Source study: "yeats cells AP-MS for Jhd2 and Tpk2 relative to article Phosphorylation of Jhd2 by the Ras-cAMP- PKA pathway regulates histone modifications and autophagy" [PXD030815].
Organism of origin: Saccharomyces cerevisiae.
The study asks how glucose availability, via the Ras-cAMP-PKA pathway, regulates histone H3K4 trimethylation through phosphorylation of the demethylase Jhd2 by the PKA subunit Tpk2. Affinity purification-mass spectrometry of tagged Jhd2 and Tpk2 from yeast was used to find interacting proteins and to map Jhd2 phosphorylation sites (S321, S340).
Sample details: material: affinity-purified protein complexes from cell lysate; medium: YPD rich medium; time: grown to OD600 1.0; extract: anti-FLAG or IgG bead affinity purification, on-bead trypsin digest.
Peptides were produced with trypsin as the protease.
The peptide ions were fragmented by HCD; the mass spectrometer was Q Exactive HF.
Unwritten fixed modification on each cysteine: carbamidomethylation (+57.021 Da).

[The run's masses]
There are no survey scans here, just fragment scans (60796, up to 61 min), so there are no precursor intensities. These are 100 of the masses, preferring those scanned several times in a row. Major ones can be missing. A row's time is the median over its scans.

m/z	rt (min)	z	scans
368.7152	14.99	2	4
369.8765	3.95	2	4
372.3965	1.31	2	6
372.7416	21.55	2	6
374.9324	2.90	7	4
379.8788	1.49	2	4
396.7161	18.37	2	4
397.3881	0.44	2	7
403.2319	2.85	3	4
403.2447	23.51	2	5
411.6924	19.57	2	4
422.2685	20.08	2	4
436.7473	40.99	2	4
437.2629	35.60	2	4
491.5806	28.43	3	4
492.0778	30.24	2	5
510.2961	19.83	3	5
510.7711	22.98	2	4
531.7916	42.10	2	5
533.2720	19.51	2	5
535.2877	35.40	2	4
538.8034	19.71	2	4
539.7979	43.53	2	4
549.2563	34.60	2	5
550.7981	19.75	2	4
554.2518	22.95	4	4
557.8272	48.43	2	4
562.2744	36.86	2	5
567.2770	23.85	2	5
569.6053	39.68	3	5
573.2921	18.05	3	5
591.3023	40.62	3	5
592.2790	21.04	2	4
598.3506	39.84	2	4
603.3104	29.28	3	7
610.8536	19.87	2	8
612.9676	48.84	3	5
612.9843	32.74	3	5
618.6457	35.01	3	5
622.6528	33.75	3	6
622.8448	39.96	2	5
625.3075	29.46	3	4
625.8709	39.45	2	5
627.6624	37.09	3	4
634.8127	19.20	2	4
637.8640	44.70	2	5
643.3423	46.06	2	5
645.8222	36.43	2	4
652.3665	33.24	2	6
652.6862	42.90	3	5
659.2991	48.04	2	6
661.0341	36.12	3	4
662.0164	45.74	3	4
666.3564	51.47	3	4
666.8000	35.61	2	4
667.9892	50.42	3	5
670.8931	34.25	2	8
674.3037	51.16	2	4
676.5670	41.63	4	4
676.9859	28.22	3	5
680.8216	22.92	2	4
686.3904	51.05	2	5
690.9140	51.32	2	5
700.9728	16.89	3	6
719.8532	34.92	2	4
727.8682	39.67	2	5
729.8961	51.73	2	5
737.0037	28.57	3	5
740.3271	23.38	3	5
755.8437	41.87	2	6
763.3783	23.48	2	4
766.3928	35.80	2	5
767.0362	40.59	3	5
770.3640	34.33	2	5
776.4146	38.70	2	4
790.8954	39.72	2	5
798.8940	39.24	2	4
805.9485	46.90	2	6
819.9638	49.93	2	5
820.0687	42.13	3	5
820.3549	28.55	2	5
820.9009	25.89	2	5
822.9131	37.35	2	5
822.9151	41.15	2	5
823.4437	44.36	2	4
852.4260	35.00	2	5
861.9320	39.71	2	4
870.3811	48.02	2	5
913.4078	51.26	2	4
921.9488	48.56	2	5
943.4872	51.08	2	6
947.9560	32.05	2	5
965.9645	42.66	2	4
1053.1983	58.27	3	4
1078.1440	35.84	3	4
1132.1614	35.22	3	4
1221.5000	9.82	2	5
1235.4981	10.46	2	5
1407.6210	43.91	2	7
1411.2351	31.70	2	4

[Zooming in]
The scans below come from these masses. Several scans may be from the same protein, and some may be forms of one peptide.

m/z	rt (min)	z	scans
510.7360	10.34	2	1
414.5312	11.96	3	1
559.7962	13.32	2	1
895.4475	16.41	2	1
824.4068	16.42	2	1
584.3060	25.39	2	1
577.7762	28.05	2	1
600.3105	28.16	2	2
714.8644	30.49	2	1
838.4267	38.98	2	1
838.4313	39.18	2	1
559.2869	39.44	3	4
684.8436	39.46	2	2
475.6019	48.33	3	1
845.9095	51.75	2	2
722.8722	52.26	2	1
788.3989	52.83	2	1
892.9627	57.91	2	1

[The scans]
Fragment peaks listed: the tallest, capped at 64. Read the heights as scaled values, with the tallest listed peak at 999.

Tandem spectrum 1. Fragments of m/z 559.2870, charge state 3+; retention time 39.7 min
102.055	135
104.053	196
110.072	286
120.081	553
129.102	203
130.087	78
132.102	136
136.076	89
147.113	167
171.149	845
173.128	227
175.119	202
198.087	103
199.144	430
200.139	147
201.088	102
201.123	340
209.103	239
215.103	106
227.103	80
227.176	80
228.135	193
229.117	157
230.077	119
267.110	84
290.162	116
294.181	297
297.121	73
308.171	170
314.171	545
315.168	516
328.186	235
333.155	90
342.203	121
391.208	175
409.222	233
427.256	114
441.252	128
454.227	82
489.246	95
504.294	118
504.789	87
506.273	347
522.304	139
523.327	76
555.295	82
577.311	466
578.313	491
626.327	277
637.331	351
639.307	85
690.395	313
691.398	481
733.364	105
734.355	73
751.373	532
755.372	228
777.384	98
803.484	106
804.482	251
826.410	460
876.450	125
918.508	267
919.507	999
Shortlist:
#1 HAVTIDNVAEANFFK - secure
Fragment matches: y1 147.113, y2 294.181, y3 441.252, y4 555.295, y5 626.327, y6 755.372, y7 826.410, b2 209.103, b3 308.171, b4 409.222, b5 522.304, b6 637.331, b7 751.373, y1-H2O 129.102, y1-NH3 130.087, b3-H2O 290.162, b4-H2O 391.208, b5-H2O 504.294, b7-H2O 733.364, internal ANF 333.155, imm(E) 102.055, imm(H) 110.072, imm(F) 120.081

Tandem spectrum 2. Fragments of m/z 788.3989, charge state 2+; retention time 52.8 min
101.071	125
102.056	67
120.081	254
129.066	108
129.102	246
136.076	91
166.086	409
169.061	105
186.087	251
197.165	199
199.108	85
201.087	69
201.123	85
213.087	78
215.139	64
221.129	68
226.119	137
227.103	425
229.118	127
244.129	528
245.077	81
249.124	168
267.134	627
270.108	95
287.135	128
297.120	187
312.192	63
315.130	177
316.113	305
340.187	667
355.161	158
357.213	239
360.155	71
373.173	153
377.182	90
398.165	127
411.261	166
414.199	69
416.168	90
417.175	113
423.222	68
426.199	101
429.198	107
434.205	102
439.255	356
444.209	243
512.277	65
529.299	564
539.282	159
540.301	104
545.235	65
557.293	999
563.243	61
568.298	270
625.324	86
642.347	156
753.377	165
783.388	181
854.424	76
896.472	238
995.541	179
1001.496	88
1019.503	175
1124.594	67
Shortlist:
#1 KDEAIPELVEGQTF - secure
Fragment matches: y1 166.086, y2 267.134, y9 1019.503, b2 244.129, b3 373.173, b4 444.209, b5 557.293, b7 783.388, b8 896.472, b9 995.541, b10 1124.594, y2-H2O 249.124, y3-H2O 377.182, y4-H2O 434.205, y5-H2O 563.243, y9-H2O 1001.496, b2-H2O 226.119, b2-NH3 227.103, b3-H2O 355.161, b4-H2O 426.199, b5-H2O 539.282, a5 529.299, internal GQ 186.087, internal EA 201.087, internal VE-CO 201.123, internal VE 229.118, internal DE 245.077, internal GQT 287.135, internal EGQ-H2O 297.120, internal EGQ 315.130, internal DEA 316.113, internal IPE 340.187, internal VEGQ 414.199, internal DEAI 429.198, internal PELV 439.255, internal PELVE 568.298, internal PELVEG 625.324, imm(Q) 101.071, imm(E) 102.056, imm(F) 120.081

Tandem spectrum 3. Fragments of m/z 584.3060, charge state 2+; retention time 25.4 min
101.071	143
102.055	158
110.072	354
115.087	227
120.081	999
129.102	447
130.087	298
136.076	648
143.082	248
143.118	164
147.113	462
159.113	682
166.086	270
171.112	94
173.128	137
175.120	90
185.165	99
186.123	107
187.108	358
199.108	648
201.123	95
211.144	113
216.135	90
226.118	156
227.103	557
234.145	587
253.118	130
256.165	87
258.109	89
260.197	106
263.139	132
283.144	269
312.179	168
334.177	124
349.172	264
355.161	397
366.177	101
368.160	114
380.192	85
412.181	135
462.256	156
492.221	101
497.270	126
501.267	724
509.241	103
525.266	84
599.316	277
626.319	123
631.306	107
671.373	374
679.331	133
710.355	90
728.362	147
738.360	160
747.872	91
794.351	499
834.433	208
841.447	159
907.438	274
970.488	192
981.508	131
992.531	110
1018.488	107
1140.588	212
Shortlist:
#1 SVFYGLPQEK - secure
Fragment matches: y1 147.113, y4 501.267, y6 671.373, y7 834.433, y8 981.508, b2 187.108, b3 334.177, y1-H2O 129.102, y1-NH3 130.087, a2 159.113, internal PQE 355.161, internal FYG 368.160, imm(Q) 101.071, imm(E) 102.055, imm(F) 120.081, imm(Y) 136.076

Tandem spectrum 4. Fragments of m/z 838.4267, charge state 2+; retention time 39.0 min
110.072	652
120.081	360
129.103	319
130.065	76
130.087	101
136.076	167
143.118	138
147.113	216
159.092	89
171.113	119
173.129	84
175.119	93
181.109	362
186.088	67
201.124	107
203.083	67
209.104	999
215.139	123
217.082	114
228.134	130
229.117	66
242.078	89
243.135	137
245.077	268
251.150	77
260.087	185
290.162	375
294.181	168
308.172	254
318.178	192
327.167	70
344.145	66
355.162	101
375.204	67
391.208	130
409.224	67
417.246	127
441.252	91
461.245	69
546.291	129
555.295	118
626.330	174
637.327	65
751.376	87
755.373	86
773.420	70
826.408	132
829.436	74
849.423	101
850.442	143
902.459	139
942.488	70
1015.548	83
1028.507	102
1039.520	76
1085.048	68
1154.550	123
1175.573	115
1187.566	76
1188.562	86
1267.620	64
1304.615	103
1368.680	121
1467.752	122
Same neutral mass as scan 1, at another charge. The peaks in common include that scan's b7, y1, y2, y3, y4, y5, y6 and y7.
Shortlist:
#1 HAVTIDNVAEANFFK - secure
Fragment matches: y1 147.113, y2 294.181, y3 441.252, y4 555.295, y5 626.330, y6 755.373, y7 826.408, y9 1039.520, y10 1154.550, y11 1267.620, y12 1368.680, y13 1467.752, b2 209.104, b3 308.172, b4 409.224, b6 637.327, b7 751.376, b8 850.442, b9(2+) 461.245, y1-H2O 129.103, y1-NH3 130.087, b3-H2O 290.162, b4-H2O 391.208, a2 181.109, internal AV-CO 143.118, internal AV 171.113, internal VT-CO 173.129, internal AN 186.088, internal VT 201.124, internal TI 215.139, internal ID 229.117, imm(H) 110.072, imm(F) 120.081

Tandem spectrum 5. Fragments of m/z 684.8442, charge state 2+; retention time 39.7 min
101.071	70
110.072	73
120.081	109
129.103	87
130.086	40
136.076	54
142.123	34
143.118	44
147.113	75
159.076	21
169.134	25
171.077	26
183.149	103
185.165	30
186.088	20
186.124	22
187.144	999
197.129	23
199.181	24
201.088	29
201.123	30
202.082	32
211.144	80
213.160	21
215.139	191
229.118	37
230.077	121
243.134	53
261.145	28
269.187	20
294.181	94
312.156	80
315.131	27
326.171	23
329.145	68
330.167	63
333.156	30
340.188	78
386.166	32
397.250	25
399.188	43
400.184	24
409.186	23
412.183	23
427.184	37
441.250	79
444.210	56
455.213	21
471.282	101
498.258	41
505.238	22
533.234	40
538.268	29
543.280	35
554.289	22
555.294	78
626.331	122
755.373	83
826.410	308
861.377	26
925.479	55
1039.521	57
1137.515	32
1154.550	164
Compared with scan 4, the neutral mass is about 307.16 Da lighter. Shared peaks include scan 4's y2, y3, y4, y5, y6, y7, y9 and y10. Moved by the same mass: scan 4's b6 to 330.167 (b3 here), b7 to 444.210 (b4 here), b8 to 543.280 (b5 here).
Shortlist:
#1 TIDNVAEANFFK - secure
Fragment matches: y1 147.113, y2 294.181, y3 441.250, y4 555.294, y5 626.331, y6 755.373, y7 826.410, y8 925.479, y9 1039.521, y10 1154.550, b2 215.139, b3 330.167, b4 444.210, b5 543.280, y1-H2O 129.103, y1-NH3 130.086, y4-NH3 538.268, y10-NH3 1137.515, b2-H2O 197.129, b3-H2O 312.156, b4-NH3 427.184, a2 187.144, internal AN 186.088, internal AE 201.088, internal ID-CO 201.123, internal DN-CO 202.082, internal ID 229.118, internal DN 230.077, internal EAN 315.131, internal DNV 329.145, internal ANF 333.156, internal AEAN 386.166, internal DNVA 400.184, internal NFF 409.186, imm(F) 120.081

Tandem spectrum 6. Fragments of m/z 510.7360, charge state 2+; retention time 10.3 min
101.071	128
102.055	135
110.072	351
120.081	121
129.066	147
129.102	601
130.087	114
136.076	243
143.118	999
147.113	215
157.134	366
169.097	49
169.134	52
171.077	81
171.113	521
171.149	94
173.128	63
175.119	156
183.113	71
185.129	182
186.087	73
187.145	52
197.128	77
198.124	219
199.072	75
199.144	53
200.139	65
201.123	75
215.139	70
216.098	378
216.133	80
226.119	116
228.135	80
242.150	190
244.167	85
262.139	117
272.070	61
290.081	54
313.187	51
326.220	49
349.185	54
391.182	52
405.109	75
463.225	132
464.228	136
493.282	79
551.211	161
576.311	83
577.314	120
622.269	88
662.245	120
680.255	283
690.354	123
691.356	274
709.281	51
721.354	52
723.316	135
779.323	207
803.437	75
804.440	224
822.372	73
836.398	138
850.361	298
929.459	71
Shortlist:
#1 GLAVECEDK - secure
Fragment matches: y1 147.113, y2 262.139, y3 391.182, y4 551.211, y5 680.255, y6 779.323, y7 850.361, b2 171.113, b3 242.150, y1-H2O 129.102, y1-NH3 130.087, y5-H2O 662.245, a2 143.118, internal CED 405.109, imm(E) 102.055

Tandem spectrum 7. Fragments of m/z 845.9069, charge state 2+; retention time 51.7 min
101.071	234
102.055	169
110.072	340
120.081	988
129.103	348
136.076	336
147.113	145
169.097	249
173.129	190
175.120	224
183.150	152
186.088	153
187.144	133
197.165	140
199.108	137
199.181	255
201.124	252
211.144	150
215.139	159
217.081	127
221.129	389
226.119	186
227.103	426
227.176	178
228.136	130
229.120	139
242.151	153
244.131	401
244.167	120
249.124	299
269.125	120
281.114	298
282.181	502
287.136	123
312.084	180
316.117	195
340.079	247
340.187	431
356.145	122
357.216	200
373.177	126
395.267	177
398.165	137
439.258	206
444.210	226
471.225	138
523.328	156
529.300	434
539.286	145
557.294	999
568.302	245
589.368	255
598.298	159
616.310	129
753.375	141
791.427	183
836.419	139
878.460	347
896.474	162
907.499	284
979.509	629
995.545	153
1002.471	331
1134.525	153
Compared with scan 2, the neutral mass is about 115.02 Da heavier. The peaks in common include that scan's b2, b3, b4, b5, b8 and b9. Shifted by that mass: scan 2's y9 to 1134.525 (y10 here).
Shortlist:
#1 KDEAIPELVEGQTFD - probable
Fragment matches: y2 281.114, y10 1134.525, b2 244.131, b3 373.177, b4 444.210, b5 557.294, b8 896.474, b9 995.545, b2-H2O 226.119, b2-NH3 227.103, b3-NH3 356.145, b5-H2O 539.286, b8-H2O 878.460, a5 529.300, internal GQT-H2O 269.125, internal AIP 282.181, internal GQT 287.136, internal DEA 316.117, internal IPE 340.187, internal PELV 439.258, internal PELVE 568.302, imm(Q) 101.071, imm(E) 102.055, imm(F) 120.081

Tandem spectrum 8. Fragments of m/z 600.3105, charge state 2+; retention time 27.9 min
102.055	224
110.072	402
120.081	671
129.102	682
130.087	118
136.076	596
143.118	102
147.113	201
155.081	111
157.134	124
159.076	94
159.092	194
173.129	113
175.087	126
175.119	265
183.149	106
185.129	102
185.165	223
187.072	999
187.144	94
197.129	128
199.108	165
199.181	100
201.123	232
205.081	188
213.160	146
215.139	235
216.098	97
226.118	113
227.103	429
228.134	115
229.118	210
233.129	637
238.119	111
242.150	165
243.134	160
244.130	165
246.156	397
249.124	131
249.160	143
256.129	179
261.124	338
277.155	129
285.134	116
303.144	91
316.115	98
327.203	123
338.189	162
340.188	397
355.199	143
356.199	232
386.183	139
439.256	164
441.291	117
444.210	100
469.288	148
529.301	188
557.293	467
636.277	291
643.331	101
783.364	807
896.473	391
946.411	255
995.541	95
Against scan 2, this peptide measures about 376.18 Da lighter. Shared peaks include scan 2's b2, b4, b5, b8 and b9. Shifted by that mass: scan 2's y9 to 643.331 (y6 here).
Shortlist:
#1 KDEAIPELVEG - secure
Fragment matches: y2 205.081, y6 643.331, b2 244.130, b4 444.210, b5 557.293, b8 896.473, b9 995.541, y2-H2O 187.072, b2-H2O 226.118, b2-NH3 227.103, a5 529.301, internal DEA 316.115, internal IPE 340.188, internal PELV 439.256, imm(E) 102.055

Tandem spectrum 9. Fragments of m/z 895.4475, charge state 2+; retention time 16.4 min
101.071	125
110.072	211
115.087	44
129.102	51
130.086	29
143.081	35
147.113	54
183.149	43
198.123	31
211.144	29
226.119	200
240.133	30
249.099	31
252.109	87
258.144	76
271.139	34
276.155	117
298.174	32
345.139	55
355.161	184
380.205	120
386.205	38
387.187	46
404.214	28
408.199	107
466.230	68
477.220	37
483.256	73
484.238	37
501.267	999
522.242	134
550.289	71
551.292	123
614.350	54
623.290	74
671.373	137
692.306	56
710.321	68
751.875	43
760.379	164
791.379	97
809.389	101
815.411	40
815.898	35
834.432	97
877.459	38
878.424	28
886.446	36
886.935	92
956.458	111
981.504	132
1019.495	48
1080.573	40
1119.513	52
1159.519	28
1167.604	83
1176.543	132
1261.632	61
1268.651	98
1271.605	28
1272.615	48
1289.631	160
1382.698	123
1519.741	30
Against scan 3, this peptide measures about 622.28 Da heavier. Recurring here: scan 3's y1, y4, y6, y7 and y8. Shifted by that mass: scan 3's b2 to 809.389 (b8 here), b3 to 956.458 (b9 here).
Shortlist:
#1 AAQHNTSVFYGLPQEK - secure
Fragment matches: y1 147.113, y2 276.155, y3 404.214, y4 501.267, y5 614.350, y6 671.373, y7 834.432, y8 981.504, y9 1080.573, y10 1167.604, y11 1268.651, y12 1382.698, y13 1519.741, y13(2+) 760.379, b2 143.081, b3 271.139, b4 408.199, b5 522.242, b6 623.290, b7 710.321, b8 809.389, b9 956.458, b10 1119.513, b11 1176.543, b12 1289.631, y1-H2O 129.102, y1-NH3 130.086, y2-H2O 258.144, y3-H2O 386.205, y3-NH3 387.187, y4-H2O 483.256, y4-NH3 484.238, y14-H2O(2+) 815.411, y14-NH3(2+) 815.898, b7-H2O 692.306, b8-H2O 791.379, b11-NH3 1159.519, b12-H2O 1271.605, a2 115.087, a4 380.205, a12 1261.632, prec-H2O(2+) 886.446, prec-NH3(2+) 886.935, internal LP-CO 183.149, internal PQ-CO 198.123, internal LP 211.144, internal PQ 226.119, internal HN 252.109, internal PQE 355.161, imm(Q) 101.071, imm(H) 110.072

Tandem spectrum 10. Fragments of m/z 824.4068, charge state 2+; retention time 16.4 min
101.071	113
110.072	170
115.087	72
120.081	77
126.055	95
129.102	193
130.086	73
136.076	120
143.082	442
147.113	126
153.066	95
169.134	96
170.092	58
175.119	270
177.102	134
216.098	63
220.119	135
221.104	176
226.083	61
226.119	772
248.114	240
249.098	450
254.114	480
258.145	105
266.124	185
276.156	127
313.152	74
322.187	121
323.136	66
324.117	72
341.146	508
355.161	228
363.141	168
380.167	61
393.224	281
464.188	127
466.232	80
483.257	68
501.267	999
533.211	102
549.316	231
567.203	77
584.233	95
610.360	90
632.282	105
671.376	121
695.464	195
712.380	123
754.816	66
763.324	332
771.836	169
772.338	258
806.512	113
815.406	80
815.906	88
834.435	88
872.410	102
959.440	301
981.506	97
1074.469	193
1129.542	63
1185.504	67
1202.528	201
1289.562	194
Compared with scan 9, this peptide measures about 142.08 Da lighter. Shared peaks include scan 9's y1, y2, y4, y6, y7 and y8. Shifted by that mass: scan 9's b4 to 266.124 (b2 here), b5 to 380.167 (b3 here).
Shortlist:
#1 QHNTSVFYGLPQEK - secure
Fragment matches: y1 147.113, y2 276.156, y4 501.267, y6 671.376, y7 834.435, y8 981.506, b2 266.124, b3 380.167, y1-H2O 129.102, y1-NH3 130.086, y2-H2O 258.145, y4-H2O 483.257, b2-H2O 248.114, b2-NH3 249.098, b3-NH3 363.141, b4-NH3 464.188, b8-H2O 959.440, b10-H2O 1129.542, a1 101.071, prec-H2O(2+) 815.406, internal PQE 355.161, imm(H) 110.072, imm(F) 120.081, imm(Y) 136.076, prec-H2O(2+) isotope 815.906

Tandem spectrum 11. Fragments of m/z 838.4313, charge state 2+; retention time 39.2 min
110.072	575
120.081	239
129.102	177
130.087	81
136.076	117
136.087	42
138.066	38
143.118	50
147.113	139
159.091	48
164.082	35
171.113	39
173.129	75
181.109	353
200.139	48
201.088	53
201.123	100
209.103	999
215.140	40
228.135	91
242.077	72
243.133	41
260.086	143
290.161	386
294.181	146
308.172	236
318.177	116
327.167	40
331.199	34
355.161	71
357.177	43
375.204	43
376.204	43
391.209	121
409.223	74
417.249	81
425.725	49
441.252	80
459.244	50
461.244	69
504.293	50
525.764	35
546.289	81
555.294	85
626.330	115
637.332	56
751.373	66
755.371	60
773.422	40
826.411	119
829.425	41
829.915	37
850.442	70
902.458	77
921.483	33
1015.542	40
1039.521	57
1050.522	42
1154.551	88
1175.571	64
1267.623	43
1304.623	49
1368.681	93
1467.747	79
Same neutral mass as scan 1, in a different charge state. Recurring here: scan 1's b7, y1, y2, y3, y4, y5, y6 and y7.
Shortlist:
#1 HAVTIDNVAEANFFK - probable
Fragment matches: y1 147.113, y2 294.181, y3 441.252, y4 555.294, y5 626.330, y6 755.371, y7 826.411, y9 1039.521, y10 1154.551, y11 1267.623, y12 1368.681, y13 1467.747, b2 209.103, b3 308.172, b4 409.223, b6 637.332, b7 751.373, b8 850.442, b8(2+) 425.725, b9 921.483, b9(2+) 461.244, b10 1050.522, b10(2+) 525.764, y1-H2O 129.102, y1-NH3 130.087, b3-H2O 290.161, b4-H2O 391.209, b5-H2O 504.293, a2 181.109, prec-H2O(2+) 829.425, prec-NH3(2+) 829.915, internal AV-CO 143.118, internal AV 171.113, internal VT-CO 173.129, internal AE 201.088, internal VT 201.123, internal TI 215.140, imm(H) 110.072, imm(F) 120.081

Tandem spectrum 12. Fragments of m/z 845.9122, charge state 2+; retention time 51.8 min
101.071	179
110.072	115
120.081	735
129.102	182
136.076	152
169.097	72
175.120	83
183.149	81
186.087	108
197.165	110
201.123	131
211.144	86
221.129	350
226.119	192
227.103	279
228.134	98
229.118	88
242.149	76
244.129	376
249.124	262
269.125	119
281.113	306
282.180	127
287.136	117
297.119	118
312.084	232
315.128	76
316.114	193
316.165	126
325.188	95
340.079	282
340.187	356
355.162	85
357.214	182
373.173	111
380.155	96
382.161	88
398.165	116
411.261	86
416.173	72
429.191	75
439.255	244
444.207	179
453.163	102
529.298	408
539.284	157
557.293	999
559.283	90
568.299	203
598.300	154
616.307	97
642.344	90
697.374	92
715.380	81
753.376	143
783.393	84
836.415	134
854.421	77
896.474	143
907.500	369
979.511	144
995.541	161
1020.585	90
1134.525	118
The same precursor as scan 7 and at about the same time. Recurring here: scan 7's b2, b3, b4, b5, b8, b9, y2 and y10.
Shortlist:
#1 KDEAIPELVEGQTFD - secure
Fragment matches: y2 281.113, y3 382.161, y10 1134.525, b2 244.129, b3 373.173, b4 444.207, b5 557.293, b7 783.393, b8 896.474, b9 995.541, b2-H2O 226.119, b2-NH3 227.103, b3-H2O 355.162, b5-H2O 539.284, a5 529.298, internal GQT-H2O 269.125, internal AIP 282.180, internal GQT 287.136, internal EGQ-H2O 297.119, internal EGQ 315.128, internal DEA 316.114, internal IPE 340.187, internal PELV 439.255, internal PELVE 568.299, imm(Q) 101.071, imm(F) 120.081

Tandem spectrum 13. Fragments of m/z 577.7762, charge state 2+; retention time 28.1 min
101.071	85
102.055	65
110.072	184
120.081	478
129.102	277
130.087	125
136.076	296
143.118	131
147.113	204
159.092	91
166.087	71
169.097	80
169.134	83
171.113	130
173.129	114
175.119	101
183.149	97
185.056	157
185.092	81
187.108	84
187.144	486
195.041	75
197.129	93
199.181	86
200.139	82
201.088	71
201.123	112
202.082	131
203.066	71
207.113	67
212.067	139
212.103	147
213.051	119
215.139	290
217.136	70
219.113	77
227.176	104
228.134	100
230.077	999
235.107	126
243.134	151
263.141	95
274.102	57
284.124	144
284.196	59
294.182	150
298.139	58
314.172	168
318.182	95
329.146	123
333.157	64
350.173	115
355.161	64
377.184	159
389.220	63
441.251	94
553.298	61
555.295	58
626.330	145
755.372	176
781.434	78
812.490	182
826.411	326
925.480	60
Relative to scan 5, this peptide measures about 214.14 Da lighter. Recurring here: scan 5's y1, y2, y3, y4, y5, y6, y7 and y8. Moved by the same mass: that scan's b4 to 230.077 (b2 here), b5 to 329.146 (b3 here).
Shortlist:
#1 DNVAEANFFK - secure
Fragment matches: y1 147.113, y2 294.182, y3 441.251, y4 555.295, y5 626.330, y6 755.372, y7 826.411, y8 925.480, b2 230.077, b3 329.146, y1-H2O 129.102, y1-NH3 130.087, b2-H2O 212.067, b2-NH3 213.051, a2 202.082, internal ANF 333.157, imm(E) 102.055, imm(F) 120.081

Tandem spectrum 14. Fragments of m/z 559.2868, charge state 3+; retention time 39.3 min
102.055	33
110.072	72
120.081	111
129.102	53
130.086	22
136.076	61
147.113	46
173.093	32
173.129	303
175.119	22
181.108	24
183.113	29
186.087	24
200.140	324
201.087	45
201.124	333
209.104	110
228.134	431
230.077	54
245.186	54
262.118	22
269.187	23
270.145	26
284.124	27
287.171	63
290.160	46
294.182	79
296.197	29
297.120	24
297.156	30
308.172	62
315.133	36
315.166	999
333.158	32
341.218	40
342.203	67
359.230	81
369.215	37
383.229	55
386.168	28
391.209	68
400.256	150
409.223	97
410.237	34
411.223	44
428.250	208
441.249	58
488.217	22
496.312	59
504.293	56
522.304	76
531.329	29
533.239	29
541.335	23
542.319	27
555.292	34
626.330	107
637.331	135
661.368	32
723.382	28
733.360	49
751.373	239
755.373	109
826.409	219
Same neutral mass as scan 4, in a different charge state and at about the same time. Recurring here: scan 4's b7, y1, y2, y3, y4, y5, y6 and y7.
Shortlist:
#1 HAVTIDNVAEANFFK - secure
Fragment matches: y1 147.113, y2 294.182, y3 441.249, y4 555.292, y5 626.330, y6 755.373, y7 826.409, b2 209.104, b3 308.172, b4 409.223, b5 522.304, b6 637.331, b7 751.373, y1-H2O 129.102, y1-NH3 130.086, b3-H2O 290.160, b4-H2O 391.209, b5-H2O 504.293, b7-H2O 733.360, a2 181.108, a7 723.382, internal EAN-H2O 297.120, internal EAN 315.133, internal ANF 333.158, internal AEAN 386.168, imm(E) 102.055, imm(H) 110.072, imm(F) 120.081

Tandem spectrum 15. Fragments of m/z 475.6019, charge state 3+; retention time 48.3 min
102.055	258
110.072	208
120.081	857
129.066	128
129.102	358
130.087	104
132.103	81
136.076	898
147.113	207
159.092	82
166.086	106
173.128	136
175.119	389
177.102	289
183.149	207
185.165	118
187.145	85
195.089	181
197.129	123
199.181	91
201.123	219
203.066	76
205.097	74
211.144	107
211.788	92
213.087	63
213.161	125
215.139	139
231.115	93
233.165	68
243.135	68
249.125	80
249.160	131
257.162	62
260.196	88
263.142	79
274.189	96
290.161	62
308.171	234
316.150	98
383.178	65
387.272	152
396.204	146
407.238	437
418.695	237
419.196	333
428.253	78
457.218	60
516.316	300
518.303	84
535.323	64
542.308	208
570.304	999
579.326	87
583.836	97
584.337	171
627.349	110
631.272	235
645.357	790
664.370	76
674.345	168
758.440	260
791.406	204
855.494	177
Shortlist:
#1 HGIVYPLEELVR - secure
Fragment matches: y1 175.119, y2 274.189, y3 387.272, y4 516.316, y5 645.357, y6 758.440, y7 855.494, y7(2+) 428.253, b2 195.089, b3 308.171, b4 407.238, b5 570.304, y2-NH3 257.162, y5-H2O 627.349, b3-H2O 290.161, a5 542.308, internal PL-CO 183.149, internal IV-CO 185.165, internal PL 211.144, internal IV 213.161, internal LE-CO 215.139, internal LE 243.135, imm(E) 102.055, imm(H) 110.072, imm(Y) 136.076

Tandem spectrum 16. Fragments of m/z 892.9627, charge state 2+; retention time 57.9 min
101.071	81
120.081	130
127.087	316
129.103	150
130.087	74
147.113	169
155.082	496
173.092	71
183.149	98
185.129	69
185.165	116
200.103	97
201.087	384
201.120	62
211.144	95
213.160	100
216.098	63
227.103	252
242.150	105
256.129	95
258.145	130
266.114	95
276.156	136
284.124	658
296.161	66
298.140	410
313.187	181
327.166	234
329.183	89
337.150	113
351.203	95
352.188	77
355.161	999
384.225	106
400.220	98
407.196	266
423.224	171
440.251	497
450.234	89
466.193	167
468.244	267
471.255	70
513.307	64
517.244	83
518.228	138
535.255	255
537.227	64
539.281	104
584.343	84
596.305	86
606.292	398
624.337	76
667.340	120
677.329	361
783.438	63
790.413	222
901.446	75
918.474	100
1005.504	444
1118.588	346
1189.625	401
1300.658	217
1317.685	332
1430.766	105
Shortlist:
#1 GPEAIQALSQLAAQMEK - secure
Fragment matches: y1 147.113, y2 276.156, y3 407.196, y4 535.255, y5 606.292, y6 677.329, y7 790.413, y8 918.474, y9 1005.504, y10 1118.588, y11 1189.625, y12 1317.685, y13 1430.766, b2 155.082, b3 284.124, b4 355.161, b5 468.244, b6 596.305, b7 667.340, y1-H2O 129.103, y1-NH3 130.087, y2-H2O 258.145, y4-H2O 517.244, y4-NH3 518.228, y8-NH3 901.446, y12-NH3 1300.658, b3-H2O 266.114, b4-H2O 337.150, b5-H2O 450.234, a2 127.087, a3 256.129, a4 327.166, a5 440.251, internal EA-CO 173.092, internal AI 185.129, internal QA 200.103, internal EA 201.087, internal SQ 216.098, internal PE 227.103, internal IQ 242.150, internal PEA 298.140, internal AIQ 313.187, internal LSQ 329.183, internal AIQA 384.225, internal QALS 400.220, internal PEAIQ 539.281, imm(Q) 101.071

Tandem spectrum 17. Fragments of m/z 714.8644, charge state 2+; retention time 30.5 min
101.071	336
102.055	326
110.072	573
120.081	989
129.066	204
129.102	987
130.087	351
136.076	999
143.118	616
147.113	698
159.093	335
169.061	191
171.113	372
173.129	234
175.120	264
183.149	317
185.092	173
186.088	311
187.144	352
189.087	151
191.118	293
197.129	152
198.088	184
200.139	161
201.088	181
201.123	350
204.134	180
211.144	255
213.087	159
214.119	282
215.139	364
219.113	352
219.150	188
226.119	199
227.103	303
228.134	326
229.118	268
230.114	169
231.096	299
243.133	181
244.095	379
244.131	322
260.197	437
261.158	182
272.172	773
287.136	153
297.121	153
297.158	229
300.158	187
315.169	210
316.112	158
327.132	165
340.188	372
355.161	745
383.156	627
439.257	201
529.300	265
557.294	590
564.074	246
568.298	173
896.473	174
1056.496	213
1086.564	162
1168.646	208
Relative to scan 2, this peptide measures about 147.07 Da lighter. Shared peaks include scan 2's b2, b5 and b8.
Shortlist:
#1 KDEAIPELVEGQT - uncertain
Fragment matches: b2 244.131, b5 557.294, b8 896.473, y1-H2O 102.055, y2-H2O 230.114, y2-NH3 231.096, y3-H2O 287.136, b2-H2O 226.119, b2-NH3 227.103, b3-H2O 355.161, a5 529.300, imm(Q) 101.071

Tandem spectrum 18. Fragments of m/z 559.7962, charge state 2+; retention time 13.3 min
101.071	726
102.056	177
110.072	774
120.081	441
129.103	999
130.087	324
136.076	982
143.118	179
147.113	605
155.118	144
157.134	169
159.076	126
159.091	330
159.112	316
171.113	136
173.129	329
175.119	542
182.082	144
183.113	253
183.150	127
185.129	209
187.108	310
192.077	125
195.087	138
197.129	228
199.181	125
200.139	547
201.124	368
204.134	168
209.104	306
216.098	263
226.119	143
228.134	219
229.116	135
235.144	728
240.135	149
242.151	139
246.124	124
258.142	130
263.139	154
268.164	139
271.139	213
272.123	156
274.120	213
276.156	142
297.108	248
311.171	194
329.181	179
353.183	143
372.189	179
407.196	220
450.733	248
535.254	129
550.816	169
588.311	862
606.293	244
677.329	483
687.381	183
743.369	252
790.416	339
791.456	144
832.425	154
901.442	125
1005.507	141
Relative to scan 16, the neutral mass is about 666.33 Da lighter. Recurring here: that scan's y1, y2, y3, y4, y5, y6, y7 and y9.
Shortlist:
#1 LSQLAAQMEK - secure
Fragment matches: y1 147.113, y2 276.156, y3 407.196, y4 535.254, y5 606.293, y6 677.329, y7 790.416, y9 1005.507, b2 201.124, b3 329.181, y1-H2O 129.103, y1-NH3 130.087, y2-H2O 258.142, y8-NH3 901.442, y8-H2O(2+) 450.733, b2-H2O 183.113, b3-H2O 311.171, a2 173.129, internal AAQ 271.139, imm(Q) 101.071, imm(E) 102.056

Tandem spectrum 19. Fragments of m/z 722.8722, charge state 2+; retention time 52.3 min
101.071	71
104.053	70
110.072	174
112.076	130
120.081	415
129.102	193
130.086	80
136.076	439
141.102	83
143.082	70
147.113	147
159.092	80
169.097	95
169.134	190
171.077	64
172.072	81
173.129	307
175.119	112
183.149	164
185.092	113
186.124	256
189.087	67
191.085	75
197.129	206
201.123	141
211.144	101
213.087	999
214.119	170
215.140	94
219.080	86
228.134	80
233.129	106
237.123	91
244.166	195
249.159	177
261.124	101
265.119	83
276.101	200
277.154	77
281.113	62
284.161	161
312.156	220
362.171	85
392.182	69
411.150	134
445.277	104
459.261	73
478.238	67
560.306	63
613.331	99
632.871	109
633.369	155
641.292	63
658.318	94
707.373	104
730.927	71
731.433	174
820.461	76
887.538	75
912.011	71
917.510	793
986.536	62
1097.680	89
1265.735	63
Shortlist:
#1 ESPDVPLFDNALK - secure
Fragment matches: y1 147.113, y4 445.277, y5 560.306, y6 707.373, y7 820.461, y8 917.510, y8(2+) 459.261, y1-H2O 129.102, y1-NH3 130.086, b4-H2O 411.150, a2 189.087, internal PDV 312.156, internal PLFDNA 658.318, imm(F) 120.081

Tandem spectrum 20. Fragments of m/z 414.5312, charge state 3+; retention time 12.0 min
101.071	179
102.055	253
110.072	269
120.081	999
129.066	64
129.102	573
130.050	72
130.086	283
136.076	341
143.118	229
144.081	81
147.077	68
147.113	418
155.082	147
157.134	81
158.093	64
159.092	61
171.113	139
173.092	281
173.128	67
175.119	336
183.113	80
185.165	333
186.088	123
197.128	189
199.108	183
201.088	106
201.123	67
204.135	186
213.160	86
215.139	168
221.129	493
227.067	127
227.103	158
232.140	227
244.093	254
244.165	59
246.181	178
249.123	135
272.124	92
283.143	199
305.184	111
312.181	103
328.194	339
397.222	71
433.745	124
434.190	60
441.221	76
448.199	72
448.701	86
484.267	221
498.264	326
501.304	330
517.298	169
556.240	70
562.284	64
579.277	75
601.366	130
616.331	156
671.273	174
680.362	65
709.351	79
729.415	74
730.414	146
Shortlist:
#1 AEANFFKDDGK - probable
Fragment matches: y1 147.113, y2 204.135, y4 434.190, y5 562.284, y6 709.351, b2 201.088, b3 272.124, y1-H2O 129.102, y1-NH3 130.086, a2 173.092, imm(E) 102.055, imm(F) 120.081

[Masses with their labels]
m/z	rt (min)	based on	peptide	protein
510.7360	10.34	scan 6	GLAVECEDK	CNS1
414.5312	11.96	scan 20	AEANFFKDDGK	EGD1
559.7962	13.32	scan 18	LSQLAAQMEK	EGD1
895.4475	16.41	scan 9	AAQHNTSVFYGLPQEK	EGD1
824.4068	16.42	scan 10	QHNTSVFYGLPQEK	EGD1
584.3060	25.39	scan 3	SVFYGLPQEK	EGD1
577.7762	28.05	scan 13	DNVAEANFFK	EGD1
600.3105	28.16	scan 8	KDEAIPELVEG	EGD1
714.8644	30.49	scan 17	KDEAIPELVEGQT (uncertain)	EGD1, if the peptide is right
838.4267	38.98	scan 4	HAVTIDNVAEANFFK	EGD1
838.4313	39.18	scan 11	HAVTIDNVAEANFFK	EGD1
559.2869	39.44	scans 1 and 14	HAVTIDNVAEANFFK	EGD1
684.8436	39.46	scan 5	TIDNVAEANFFK	EGD1
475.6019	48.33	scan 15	HGIVYPLEELVR	GLY1
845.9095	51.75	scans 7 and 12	KDEAIPELVEGQTFD	EGD1
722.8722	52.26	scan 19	ESPDVPLFDNALK	CNS1
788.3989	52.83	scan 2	KDEAIPELVEGQTF	EGD1
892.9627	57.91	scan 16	GPEAIQALSQLAAQMEK	EGD1

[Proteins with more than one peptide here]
- Scans 1, 2, 3, 4, 5, 7, 8, 9, 10, 11, 12, 13, 14, 16, 18 and 20: 12 peptides of Nascent polypeptide-associated complex subunit beta-1 (EGD1, Q02642). These scans cover residues 52-70, 82-97, 111-127 and 139-153 of its 157 residues. Scan 17 may belong here too.
- Scans 6 and 19: 2 peptides of Hsp70/Hsp90 co-chaperone CNS1 (CNS1, P33313). These scans cover residues 109-117 and 346-358 of its 385 residues.